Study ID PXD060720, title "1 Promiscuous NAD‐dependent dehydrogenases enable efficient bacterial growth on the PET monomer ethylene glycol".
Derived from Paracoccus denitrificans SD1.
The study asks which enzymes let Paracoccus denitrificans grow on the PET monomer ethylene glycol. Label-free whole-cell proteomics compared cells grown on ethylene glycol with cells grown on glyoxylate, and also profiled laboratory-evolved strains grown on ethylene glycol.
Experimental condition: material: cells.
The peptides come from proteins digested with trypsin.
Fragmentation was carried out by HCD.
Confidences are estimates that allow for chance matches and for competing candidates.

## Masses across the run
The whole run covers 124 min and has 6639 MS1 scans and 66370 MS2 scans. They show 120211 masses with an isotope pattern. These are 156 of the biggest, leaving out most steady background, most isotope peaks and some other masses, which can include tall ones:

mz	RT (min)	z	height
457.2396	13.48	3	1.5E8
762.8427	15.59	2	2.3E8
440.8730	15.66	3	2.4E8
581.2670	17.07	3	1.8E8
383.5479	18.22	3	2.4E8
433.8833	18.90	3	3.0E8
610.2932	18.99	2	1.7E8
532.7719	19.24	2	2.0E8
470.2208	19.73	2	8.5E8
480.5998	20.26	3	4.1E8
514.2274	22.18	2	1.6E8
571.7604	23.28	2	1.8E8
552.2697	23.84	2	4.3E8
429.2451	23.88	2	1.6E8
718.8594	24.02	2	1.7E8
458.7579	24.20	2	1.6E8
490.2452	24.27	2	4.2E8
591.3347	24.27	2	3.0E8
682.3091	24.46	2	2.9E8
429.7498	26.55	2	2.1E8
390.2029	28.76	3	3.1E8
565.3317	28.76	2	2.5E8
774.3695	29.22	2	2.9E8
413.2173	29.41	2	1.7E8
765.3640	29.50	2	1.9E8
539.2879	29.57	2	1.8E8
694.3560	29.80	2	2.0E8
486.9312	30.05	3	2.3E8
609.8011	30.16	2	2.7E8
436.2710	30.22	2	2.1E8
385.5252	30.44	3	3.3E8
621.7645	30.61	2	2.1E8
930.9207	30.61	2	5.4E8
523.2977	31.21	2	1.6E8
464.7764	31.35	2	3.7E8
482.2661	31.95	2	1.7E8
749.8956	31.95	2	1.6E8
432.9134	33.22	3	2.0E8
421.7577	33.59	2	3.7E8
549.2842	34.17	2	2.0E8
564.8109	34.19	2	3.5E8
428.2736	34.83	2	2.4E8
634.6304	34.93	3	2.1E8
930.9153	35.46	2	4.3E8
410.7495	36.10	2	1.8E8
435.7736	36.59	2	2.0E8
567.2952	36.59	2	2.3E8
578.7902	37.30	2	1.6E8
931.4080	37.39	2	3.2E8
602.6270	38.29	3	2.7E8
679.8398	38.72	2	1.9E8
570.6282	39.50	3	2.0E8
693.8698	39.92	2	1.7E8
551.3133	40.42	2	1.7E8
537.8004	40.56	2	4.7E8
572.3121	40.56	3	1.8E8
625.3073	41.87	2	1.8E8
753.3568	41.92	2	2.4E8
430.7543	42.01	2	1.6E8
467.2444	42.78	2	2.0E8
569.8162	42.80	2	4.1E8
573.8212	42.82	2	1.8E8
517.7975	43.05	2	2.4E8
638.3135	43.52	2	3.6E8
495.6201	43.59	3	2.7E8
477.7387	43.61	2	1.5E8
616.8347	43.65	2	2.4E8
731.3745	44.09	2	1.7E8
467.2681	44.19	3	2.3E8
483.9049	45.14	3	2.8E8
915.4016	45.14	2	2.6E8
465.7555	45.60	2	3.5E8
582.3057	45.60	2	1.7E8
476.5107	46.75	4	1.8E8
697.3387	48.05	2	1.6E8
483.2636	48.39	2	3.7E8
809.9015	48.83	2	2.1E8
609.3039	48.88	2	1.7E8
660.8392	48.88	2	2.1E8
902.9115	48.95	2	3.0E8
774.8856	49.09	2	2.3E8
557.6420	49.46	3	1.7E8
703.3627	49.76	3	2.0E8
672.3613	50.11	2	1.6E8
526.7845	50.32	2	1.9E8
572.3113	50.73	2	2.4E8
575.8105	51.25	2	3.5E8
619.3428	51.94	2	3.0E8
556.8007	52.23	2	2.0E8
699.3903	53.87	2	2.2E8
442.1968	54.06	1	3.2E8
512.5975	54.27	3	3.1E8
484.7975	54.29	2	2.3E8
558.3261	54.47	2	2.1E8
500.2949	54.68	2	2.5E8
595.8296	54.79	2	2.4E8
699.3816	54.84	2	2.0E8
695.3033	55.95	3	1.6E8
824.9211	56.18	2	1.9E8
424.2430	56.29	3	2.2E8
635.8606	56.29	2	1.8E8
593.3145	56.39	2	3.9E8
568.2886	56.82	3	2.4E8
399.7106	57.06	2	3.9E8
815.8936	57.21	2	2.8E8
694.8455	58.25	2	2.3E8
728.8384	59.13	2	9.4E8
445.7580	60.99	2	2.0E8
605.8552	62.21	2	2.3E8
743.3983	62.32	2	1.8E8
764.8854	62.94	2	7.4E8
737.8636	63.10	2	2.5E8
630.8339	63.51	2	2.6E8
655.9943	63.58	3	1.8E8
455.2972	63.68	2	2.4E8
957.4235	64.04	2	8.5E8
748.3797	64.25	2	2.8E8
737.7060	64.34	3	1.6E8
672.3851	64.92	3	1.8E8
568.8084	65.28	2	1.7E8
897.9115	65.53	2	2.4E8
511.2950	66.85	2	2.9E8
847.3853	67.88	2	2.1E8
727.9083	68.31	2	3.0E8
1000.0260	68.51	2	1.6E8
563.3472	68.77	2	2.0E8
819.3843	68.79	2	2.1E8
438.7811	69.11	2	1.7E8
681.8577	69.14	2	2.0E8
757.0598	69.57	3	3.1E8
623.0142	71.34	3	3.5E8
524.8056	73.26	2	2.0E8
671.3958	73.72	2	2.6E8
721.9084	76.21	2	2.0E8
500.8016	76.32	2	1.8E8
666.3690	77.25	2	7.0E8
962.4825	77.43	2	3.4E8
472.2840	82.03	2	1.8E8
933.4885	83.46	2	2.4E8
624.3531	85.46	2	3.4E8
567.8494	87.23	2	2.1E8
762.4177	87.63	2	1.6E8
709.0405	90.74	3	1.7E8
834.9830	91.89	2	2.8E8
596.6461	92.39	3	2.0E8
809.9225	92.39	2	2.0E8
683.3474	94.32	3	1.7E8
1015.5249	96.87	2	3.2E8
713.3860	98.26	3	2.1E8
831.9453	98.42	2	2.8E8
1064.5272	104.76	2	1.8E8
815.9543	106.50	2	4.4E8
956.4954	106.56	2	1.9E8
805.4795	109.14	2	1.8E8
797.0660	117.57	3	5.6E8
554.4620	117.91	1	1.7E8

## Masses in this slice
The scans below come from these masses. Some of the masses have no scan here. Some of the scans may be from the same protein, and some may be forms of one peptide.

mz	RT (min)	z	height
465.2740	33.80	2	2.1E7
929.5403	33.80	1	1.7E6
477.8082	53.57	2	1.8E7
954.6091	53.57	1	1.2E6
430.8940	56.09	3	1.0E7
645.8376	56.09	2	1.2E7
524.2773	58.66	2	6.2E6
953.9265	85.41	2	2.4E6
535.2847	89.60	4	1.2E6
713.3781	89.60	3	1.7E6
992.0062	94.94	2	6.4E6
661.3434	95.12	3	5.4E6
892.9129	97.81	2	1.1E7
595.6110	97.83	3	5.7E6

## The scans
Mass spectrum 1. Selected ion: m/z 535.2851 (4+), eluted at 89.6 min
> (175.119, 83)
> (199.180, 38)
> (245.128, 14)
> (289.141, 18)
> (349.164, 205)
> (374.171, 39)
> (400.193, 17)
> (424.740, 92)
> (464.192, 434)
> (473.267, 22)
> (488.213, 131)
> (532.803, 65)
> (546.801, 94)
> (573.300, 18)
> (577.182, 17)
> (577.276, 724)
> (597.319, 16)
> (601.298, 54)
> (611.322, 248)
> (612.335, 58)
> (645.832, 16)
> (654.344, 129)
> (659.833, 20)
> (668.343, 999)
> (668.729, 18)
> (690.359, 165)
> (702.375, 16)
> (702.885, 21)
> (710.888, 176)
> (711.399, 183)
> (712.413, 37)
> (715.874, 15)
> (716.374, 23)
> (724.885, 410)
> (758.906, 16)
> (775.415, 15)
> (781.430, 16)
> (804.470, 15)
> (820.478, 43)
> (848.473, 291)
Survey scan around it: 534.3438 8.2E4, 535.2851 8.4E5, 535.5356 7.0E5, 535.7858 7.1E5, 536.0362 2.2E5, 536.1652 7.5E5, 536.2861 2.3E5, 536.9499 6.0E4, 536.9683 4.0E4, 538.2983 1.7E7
Annotation:
175.119,y1
349.164,y3
464.192,y4
577.276,y5
289.141,y5++
690.359,y6
645.832,y11++
400.193,b4
848.473,b8
424.740,b8++
473.267,b9++
546.801,b10++
611.322,b11++
668.343,b12++
724.885,b13++
781.430,b14++
597.319,b16+++
659.833,b12-NH3++
715.874,b13-H2O++
716.374,b13-NH3++
820.478,a8
245.128,internal PF
374.171,internal PFE
488.213,internal PFEN
601.298,internal PFENL
ID: RGGEIVVHPFENLLIDCAR
How sure: high

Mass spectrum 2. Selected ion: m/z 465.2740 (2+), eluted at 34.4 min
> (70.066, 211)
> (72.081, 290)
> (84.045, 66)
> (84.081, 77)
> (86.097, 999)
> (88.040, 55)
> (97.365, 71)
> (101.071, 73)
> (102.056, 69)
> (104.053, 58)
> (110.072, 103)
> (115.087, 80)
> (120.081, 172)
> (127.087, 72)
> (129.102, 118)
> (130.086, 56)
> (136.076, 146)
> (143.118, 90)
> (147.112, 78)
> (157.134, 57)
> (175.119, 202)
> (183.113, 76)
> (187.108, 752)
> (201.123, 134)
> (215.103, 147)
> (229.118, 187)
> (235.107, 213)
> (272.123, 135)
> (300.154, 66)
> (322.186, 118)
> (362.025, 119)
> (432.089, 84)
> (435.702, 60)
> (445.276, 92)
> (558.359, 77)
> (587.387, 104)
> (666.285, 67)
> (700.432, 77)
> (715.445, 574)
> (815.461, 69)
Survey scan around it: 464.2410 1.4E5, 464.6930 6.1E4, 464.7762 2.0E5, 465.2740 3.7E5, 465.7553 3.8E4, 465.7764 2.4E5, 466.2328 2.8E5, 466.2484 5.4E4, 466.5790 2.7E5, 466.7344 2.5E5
Annotation:
175.119,y1
587.387,y5
715.445,y7
215.103,b2
272.123,b3
88.040,a1
187.108,a2
183.113,internal TV-H2O
201.123,internal TV
72.081,imm(V)
86.097,imm(L/I)
ID: DVGATVIVR
How sure: very high

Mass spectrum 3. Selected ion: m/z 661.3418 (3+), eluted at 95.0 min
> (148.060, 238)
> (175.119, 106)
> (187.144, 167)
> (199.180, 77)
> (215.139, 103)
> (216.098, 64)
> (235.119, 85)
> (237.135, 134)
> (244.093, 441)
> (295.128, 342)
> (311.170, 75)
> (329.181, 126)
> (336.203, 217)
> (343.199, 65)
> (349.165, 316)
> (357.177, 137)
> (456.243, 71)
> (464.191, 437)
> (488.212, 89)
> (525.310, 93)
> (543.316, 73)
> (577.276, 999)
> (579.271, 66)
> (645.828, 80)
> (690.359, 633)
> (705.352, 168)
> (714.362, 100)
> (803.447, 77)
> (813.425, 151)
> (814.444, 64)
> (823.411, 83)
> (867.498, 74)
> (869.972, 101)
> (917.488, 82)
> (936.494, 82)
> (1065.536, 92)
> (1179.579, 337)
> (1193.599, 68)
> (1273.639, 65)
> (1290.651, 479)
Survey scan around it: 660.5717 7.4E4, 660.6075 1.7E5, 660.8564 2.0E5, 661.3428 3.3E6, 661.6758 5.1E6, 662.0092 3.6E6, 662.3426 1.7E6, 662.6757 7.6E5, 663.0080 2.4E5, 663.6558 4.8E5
Against scan 1, the neutral mass is about 156.11 Da lighter. The peaks in common include that scan's y1, y3, y4, y5, y6 and y11++. Moved by the same mass: scan 1's b4 to 244.093 (b3 here).
Annotation:
175.119,y1
349.165,y3
464.191,y4
577.276,y5
690.359,y6
803.447,y7
917.488,y8
1193.599,y10
1290.651,y11
645.828,y11++
714.362,y12++
813.425,y14++
869.972,y15++
244.093,b3
357.177,b4
456.243,b5
936.494,b9
1065.536,b10
1179.579,b11
705.352,y12-H2O++
216.098,a3
329.181,a4
235.119,internal HP
237.135,internal VH
336.203,internal VVH
488.212,internal PFEN
ID: GGEIVVHPFENLLIDCAR
How sure: high

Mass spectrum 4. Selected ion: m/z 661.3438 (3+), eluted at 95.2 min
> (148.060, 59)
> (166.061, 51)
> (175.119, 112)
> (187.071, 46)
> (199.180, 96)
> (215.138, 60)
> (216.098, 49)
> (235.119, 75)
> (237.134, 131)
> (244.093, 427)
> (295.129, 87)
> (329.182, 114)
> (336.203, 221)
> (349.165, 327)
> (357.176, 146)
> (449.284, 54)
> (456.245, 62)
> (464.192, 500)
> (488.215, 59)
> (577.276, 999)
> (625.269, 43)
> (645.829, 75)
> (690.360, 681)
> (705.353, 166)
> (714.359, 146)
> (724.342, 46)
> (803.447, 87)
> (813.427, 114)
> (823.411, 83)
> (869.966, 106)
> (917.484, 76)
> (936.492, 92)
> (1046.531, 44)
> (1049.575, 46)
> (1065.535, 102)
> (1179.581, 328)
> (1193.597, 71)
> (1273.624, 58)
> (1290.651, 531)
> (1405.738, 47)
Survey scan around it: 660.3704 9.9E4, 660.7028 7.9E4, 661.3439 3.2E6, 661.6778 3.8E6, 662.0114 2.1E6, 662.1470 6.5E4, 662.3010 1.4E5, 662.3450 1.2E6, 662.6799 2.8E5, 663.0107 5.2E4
Same precursor as scan 3 and at about the same time. The peaks in common include scan 3's y7, y8, y10, y11, y11++, y12++, y14++ and y15++.
Annotation:
175.119,y1
349.165,y3
464.192,y4
577.276,y5
690.360,y6
803.447,y7
917.484,y8
1046.531,y9
1193.597,y10
1290.651,y11
645.829,y11++
714.359,y12++
813.427,y14++
869.966,y15++
244.093,b3
357.176,b4
456.245,b5
936.492,b9
1065.535,b10
1179.581,b11
1405.738,b13
1273.624,y11-NH3
705.353,y12-H2O++
216.098,a3
329.182,a4
187.071,internal GE
235.119,internal HP
237.134,internal VH
336.203,internal VVH
449.284,internal IVVH
488.215,internal PFEN
ID: GGEIVVHPFENLLIDCAR
How sure: high

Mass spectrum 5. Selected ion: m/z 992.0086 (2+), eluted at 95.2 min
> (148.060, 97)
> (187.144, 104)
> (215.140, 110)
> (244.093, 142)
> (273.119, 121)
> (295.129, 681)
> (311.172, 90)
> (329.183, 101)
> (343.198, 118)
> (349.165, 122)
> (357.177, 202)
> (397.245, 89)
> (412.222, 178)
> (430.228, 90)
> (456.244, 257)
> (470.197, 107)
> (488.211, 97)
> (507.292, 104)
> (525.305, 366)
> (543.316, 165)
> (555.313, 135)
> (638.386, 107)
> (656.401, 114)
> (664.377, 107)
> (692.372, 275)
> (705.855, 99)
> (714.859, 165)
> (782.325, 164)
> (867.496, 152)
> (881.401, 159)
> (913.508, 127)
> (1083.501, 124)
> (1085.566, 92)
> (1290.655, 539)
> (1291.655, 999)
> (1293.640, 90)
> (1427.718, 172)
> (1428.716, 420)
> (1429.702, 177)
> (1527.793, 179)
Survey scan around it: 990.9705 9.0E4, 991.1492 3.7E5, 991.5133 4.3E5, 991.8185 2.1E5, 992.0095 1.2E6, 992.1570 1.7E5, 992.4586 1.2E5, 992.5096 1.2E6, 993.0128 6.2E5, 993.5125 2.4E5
Annotation:
349.165,y3
1291.655,y11
1428.716,y12
714.859,y12++
1527.793,y13
244.093,b3
357.177,b4
456.244,b5
555.313,b6
692.372,b7
1293.640,b12
705.855,y12-H2O++
329.183,a4
664.377,a7
ID: GGEIVVHPFEN[+0.9840]LLIDCAR
How sure: low
Other candidates: GGEIVVHPFENLLIDCAR selected as M+1 - very low
Either deamidation, or the instrument picked a heavier isotope.

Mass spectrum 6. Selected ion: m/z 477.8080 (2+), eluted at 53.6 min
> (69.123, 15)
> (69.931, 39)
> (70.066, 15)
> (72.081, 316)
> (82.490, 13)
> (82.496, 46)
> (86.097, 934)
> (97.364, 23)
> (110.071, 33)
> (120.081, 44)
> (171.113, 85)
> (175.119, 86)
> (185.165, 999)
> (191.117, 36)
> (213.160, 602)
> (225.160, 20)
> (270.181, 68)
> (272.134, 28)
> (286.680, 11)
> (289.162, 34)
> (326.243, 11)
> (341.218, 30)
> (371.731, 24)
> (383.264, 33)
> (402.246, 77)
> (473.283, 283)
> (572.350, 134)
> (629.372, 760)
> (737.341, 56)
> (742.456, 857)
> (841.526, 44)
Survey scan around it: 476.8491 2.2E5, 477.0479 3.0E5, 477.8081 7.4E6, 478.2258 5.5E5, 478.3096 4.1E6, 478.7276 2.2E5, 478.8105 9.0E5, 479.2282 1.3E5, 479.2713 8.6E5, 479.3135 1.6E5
Annotation:
175.119,y1
289.162,y2
402.246,y3
473.283,y4
572.350,y5
286.680,y5++
629.372,y6
742.456,y7
371.731,y7++
841.526,y8
213.160,b2
326.243,b3
383.264,b4
272.134,y2-NH3
185.165,a2
171.113,internal IG
270.181,internal VIG
341.218,internal IGVA
72.081,imm(V)
86.097,imm(L/I)
ID: LVIGVAINR
How sure: very high

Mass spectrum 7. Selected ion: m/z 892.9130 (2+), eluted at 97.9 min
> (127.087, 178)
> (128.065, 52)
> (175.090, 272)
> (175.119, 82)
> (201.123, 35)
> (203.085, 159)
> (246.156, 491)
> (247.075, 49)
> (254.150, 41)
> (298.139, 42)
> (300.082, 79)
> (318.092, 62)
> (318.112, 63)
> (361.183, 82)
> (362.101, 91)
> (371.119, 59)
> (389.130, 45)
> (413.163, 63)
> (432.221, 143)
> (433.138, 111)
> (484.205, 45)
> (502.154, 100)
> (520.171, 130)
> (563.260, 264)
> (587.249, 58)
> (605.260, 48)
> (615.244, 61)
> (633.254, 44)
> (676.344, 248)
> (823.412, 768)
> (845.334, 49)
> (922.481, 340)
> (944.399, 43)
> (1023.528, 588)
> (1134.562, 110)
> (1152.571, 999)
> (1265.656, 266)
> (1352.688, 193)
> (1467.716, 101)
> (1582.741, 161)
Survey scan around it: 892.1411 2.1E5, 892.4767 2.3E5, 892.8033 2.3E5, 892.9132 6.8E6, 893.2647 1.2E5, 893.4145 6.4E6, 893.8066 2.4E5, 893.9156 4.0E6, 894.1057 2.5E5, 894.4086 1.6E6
Annotation:
175.119,y1
246.156,y2
361.183,y3
432.221,y4
563.260,y5
676.344,y6
823.412,y7
922.481,y8
1023.528,y9
1152.571,y10
1265.656,y11
1352.688,y12
1467.716,y13
1582.741,y14
203.085,b2
318.112,b3
433.138,b4
520.171,b5
633.254,b6
1134.562,y10-H2O
502.154,b5-H2O
615.244,b6-H2O
845.334,b8-H2O
944.399,b9-H2O
175.090,a2
605.260,a6
201.123,internal SI
247.075,internal MD
300.082,internal DDS-H2O
318.092,internal DDS
362.101,internal MDD
ID: AMDDSIETVFLMADAR
How sure: very high

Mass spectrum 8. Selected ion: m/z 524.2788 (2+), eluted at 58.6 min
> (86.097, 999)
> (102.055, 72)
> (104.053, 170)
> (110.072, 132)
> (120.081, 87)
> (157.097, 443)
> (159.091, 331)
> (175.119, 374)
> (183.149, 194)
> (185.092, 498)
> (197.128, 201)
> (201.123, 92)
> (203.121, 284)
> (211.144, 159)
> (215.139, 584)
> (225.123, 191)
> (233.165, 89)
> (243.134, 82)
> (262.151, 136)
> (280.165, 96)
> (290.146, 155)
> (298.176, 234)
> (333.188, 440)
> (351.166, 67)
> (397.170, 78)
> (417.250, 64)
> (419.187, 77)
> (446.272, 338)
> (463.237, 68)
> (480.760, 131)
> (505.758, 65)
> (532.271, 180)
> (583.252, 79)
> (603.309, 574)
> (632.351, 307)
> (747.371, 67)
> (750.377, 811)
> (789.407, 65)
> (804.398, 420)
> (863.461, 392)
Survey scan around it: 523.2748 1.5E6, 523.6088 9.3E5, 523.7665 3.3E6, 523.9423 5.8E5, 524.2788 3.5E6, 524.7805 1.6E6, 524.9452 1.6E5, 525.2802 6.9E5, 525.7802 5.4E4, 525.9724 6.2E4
Annotation:
175.119,y1
290.146,y2
419.187,y3
532.271,y4
603.309,y5
750.377,y6
863.461,y7
480.760,y8++
185.092,b2
298.176,b3
280.165,b3-H2O
157.097,a2
183.149,internal PL-CO
211.144,internal PL
86.097,imm(L/I)
102.055,imm(E)
120.081,imm(F)
ID: SPLFALEDR
How sure: very high
Another precursor seems to contribute: ELGDWLASR [z=2] - b2 243.134, y2 262.151, y3 333.188, y4 446.272, y5 632.351, y7 804.398

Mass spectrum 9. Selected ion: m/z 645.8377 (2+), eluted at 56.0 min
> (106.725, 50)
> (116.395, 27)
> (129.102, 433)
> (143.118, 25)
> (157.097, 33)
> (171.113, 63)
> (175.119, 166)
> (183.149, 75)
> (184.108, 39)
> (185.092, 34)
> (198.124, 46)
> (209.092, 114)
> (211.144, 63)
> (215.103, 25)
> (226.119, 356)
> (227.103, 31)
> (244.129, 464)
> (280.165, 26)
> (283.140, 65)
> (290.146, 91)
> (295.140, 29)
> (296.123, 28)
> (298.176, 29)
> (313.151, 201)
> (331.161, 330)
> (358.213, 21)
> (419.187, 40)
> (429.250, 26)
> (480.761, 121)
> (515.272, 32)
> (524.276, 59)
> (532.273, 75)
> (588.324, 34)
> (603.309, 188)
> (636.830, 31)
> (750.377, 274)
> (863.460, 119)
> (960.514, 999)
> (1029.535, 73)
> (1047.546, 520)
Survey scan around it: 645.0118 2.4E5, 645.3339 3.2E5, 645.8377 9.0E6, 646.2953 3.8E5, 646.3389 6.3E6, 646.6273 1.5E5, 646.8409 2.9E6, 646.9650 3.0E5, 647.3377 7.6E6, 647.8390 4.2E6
Compared with scan 8, this peptide measures about 243.12 Da heavier. Shared peaks include that scan's y1, y2, y3, y4, y5, y6, y7 and y8++.
Annotation:
175.119,y1
290.146,y2
419.187,y3
532.273,y4
603.309,y5
750.377,y6
863.460,y7
960.514,y8
480.761,y8++
1047.546,y9
524.276,y9++
588.324,y10++
244.129,b2
331.161,b3
1029.535,y9-H2O
515.272,y9-H2O++
226.119,b2-H2O
227.103,b2-NH3
313.151,b3-H2O
636.830,precursor-H2O++
157.097,internal SP-CO
183.149,internal PL-CO
185.092,internal SP
211.144,internal PL
280.165,internal SPL-H2O
298.176,internal SPL
358.213,internal PLF
429.250,internal PLFA
ID: DKSPLFALEDR
How sure: very high

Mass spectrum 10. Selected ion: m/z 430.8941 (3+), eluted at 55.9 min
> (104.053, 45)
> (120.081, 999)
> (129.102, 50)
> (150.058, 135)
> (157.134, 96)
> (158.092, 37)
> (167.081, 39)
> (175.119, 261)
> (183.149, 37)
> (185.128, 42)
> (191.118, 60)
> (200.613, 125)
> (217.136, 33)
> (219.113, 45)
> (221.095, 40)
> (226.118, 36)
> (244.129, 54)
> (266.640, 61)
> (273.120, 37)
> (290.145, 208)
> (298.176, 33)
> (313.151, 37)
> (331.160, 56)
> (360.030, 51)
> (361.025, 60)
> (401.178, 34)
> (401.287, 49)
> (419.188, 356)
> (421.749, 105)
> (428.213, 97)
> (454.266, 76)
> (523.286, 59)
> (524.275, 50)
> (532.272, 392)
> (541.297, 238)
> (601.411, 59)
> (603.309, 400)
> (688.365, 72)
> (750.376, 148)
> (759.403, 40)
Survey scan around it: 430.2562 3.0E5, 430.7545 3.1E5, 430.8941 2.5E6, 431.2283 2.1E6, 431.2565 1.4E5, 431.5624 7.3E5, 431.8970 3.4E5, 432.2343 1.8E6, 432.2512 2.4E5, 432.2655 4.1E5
Same neutral mass as scan 9, at another charge and at about the same time. The peaks in common include that scan's b3, y1, y2, y3, y4, y5, y6 and y9++.
Annotation:
175.119,y1
290.145,y2
419.188,y3
532.272,y4
266.640,y4++
603.309,y5
750.376,y6
524.275,y9++
244.129,b2
331.160,b3
428.213,b4
541.297,b5
688.365,b6
759.403,b7
158.092,y1-NH3
273.120,y2-NH3
401.178,y3-H2O
226.118,b2-H2O
313.151,b3-H2O
523.286,b5-H2O
157.134,internal AL-CO
185.128,internal AL
191.118,internal FA-CO
219.113,internal FA
298.176,internal SPL
120.081,imm(F)
ID: DKSPLFALEDR
How sure: very high

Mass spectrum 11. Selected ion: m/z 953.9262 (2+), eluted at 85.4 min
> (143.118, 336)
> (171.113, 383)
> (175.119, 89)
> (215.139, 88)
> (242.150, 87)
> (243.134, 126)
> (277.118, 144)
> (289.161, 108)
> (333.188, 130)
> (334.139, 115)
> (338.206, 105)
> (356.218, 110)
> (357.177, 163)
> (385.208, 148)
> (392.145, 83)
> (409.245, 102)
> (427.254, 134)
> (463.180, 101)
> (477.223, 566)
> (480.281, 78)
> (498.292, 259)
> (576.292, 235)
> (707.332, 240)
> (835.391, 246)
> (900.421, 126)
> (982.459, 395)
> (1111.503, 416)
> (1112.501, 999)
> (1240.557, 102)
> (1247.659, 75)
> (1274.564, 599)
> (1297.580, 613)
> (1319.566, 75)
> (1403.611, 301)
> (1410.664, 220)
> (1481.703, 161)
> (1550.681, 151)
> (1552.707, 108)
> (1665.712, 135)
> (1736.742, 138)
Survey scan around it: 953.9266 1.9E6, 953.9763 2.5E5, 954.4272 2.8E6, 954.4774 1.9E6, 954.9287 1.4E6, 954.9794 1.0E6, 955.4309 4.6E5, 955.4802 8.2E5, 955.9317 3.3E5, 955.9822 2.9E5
Annotation:
175.119,y1
289.161,y2
477.223,y4
576.292,y5
707.332,y6
835.391,y7
982.459,y8
1111.503,y9
1274.564,y10
1403.611,y11
1550.681,y12
1665.712,y13
1736.742,y14
171.113,b2
242.150,b3
357.177,b4
143.118,a2
277.118,internal FE
334.139,internal ADF
392.145,internal DFE
463.180,internal ADFE
ID: AVADFEYEFQMVGMNR
How sure: very high
Another precursor seems to contribute: EILAAIGQPDFSAFDTGR [z=2] - b2 243.134, y3 333.188, b3 356.218, b4 427.254, b5 498.292, y8 900.421, y10 1112.501, y11 1240.557, y12 1297.580, y13 1410.664, y14 1481.703

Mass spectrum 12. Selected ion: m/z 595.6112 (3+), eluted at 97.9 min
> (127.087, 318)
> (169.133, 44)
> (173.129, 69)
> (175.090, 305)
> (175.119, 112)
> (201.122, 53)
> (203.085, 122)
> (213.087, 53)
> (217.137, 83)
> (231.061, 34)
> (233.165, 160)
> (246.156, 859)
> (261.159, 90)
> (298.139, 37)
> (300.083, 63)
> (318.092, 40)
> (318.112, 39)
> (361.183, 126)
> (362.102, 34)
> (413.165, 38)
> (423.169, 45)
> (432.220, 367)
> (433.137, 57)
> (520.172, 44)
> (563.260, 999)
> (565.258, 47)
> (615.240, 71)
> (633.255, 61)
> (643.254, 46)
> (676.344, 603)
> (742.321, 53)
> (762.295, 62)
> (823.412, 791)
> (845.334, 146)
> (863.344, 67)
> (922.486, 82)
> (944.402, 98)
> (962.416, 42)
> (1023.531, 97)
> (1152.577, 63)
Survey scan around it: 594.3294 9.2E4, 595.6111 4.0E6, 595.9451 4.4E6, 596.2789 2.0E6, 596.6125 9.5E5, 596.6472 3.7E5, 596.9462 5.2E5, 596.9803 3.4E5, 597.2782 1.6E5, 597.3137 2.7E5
Same neutral mass as scan 7, in a different charge state and at about the same time. The peaks in common include that scan's y3, y4, y5, y6, y7, y8, y9 and y10.
Annotation:
175.119,y1
246.156,y2
361.183,y3
432.220,y4
563.260,y5
676.344,y6
823.412,y7
922.486,y8
1023.531,y9
1152.577,y10
203.085,b2
318.112,b3
433.137,b4
520.172,b5
633.255,b6
762.295,b7
863.344,b8
962.416,b9
615.240,b6-H2O
845.334,b8-H2O
944.402,b9-H2O
175.090,a2
173.129,internal SI-CO
201.122,internal SI
231.061,internal DD
233.165,internal FL-CO
261.159,internal FL
300.083,internal DDS-H2O
318.092,internal DDS
362.102,internal MDD
ID: AMDDSIETVFLMADAR
How sure: very high

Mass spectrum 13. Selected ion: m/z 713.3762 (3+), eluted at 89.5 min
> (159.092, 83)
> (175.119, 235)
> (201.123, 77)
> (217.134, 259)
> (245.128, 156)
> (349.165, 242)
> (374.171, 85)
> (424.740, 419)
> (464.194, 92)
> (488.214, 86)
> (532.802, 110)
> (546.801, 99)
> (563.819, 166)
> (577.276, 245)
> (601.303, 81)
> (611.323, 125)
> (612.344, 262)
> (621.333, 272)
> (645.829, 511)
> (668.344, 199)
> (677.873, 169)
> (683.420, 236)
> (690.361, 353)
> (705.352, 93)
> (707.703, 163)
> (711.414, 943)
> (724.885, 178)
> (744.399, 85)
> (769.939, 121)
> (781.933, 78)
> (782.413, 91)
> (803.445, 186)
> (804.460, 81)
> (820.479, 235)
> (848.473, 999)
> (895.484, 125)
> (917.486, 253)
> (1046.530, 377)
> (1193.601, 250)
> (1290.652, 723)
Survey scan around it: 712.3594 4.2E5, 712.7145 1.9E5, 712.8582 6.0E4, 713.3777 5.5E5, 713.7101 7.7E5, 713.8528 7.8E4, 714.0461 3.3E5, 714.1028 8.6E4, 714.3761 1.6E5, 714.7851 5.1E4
The same neutral mass as scan 1, in a different charge state and at about the same time. The peaks in common include that scan's b12++, b13++, y1, y3, y4, y5, y6 and y11++.
Annotation:
175.119,y1
349.165,y3
464.194,y4
577.276,y5
690.361,y6
803.445,y7
917.486,y8
1046.530,y9
1193.601,y10
1290.652,y11
645.829,y11++
612.344,b6
711.414,b7
848.473,b8
424.740,b8++
546.801,b10++
611.323,b11++
668.344,b12++
724.885,b13++
895.484,b16++
705.352,y12-H2O++
683.420,a7
820.479,a8
707.703,precursor-NH3+++
217.134,internal PF-CO
245.128,internal PF
374.171,internal PFE
488.214,internal PFEN
ID: RGGEIVVHPFENLLIDCAR
How sure: high

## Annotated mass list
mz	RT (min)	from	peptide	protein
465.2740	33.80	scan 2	DVGATVIVR	coaD
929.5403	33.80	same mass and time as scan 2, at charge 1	DVGATVIVR	coaD
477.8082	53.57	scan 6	LVIGVAINR	coaD
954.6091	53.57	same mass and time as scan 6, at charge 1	LVIGVAINR	coaD
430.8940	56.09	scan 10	DKSPLFALEDR	coaD
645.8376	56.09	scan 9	DKSPLFALEDR	coaD
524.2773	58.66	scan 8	SPLFALEDR	coaD
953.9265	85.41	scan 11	AVADFEYEFQMVGMNR	coaD
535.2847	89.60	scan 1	RGGEIVVHPFENLLIDCAR	coaD
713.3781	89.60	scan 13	RGGEIVVHPFENLLIDCAR	coaD
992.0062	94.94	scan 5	GGEIVVHPFEN[+0.9840]LLIDCAR (only a guess)	coaD, if the peptide is right
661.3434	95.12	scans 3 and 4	GGEIVVHPFENLLIDCAR	coaD
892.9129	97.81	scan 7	AMDDSIETVFLMADAR	coaD
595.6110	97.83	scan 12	AMDDSIETVFLMADAR	coaD

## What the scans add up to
- Scans 1, 2, 3, 4, 6, 7, 8, 9, 10, 11, 12 and 13: 8 peptides of Phosphopantetheine adenylyltransferase (coaD, A1BAJ6). These scans cover residues 31-50, 65-92 and 96-127 of its 164 residues. Scan 5 may belong here too.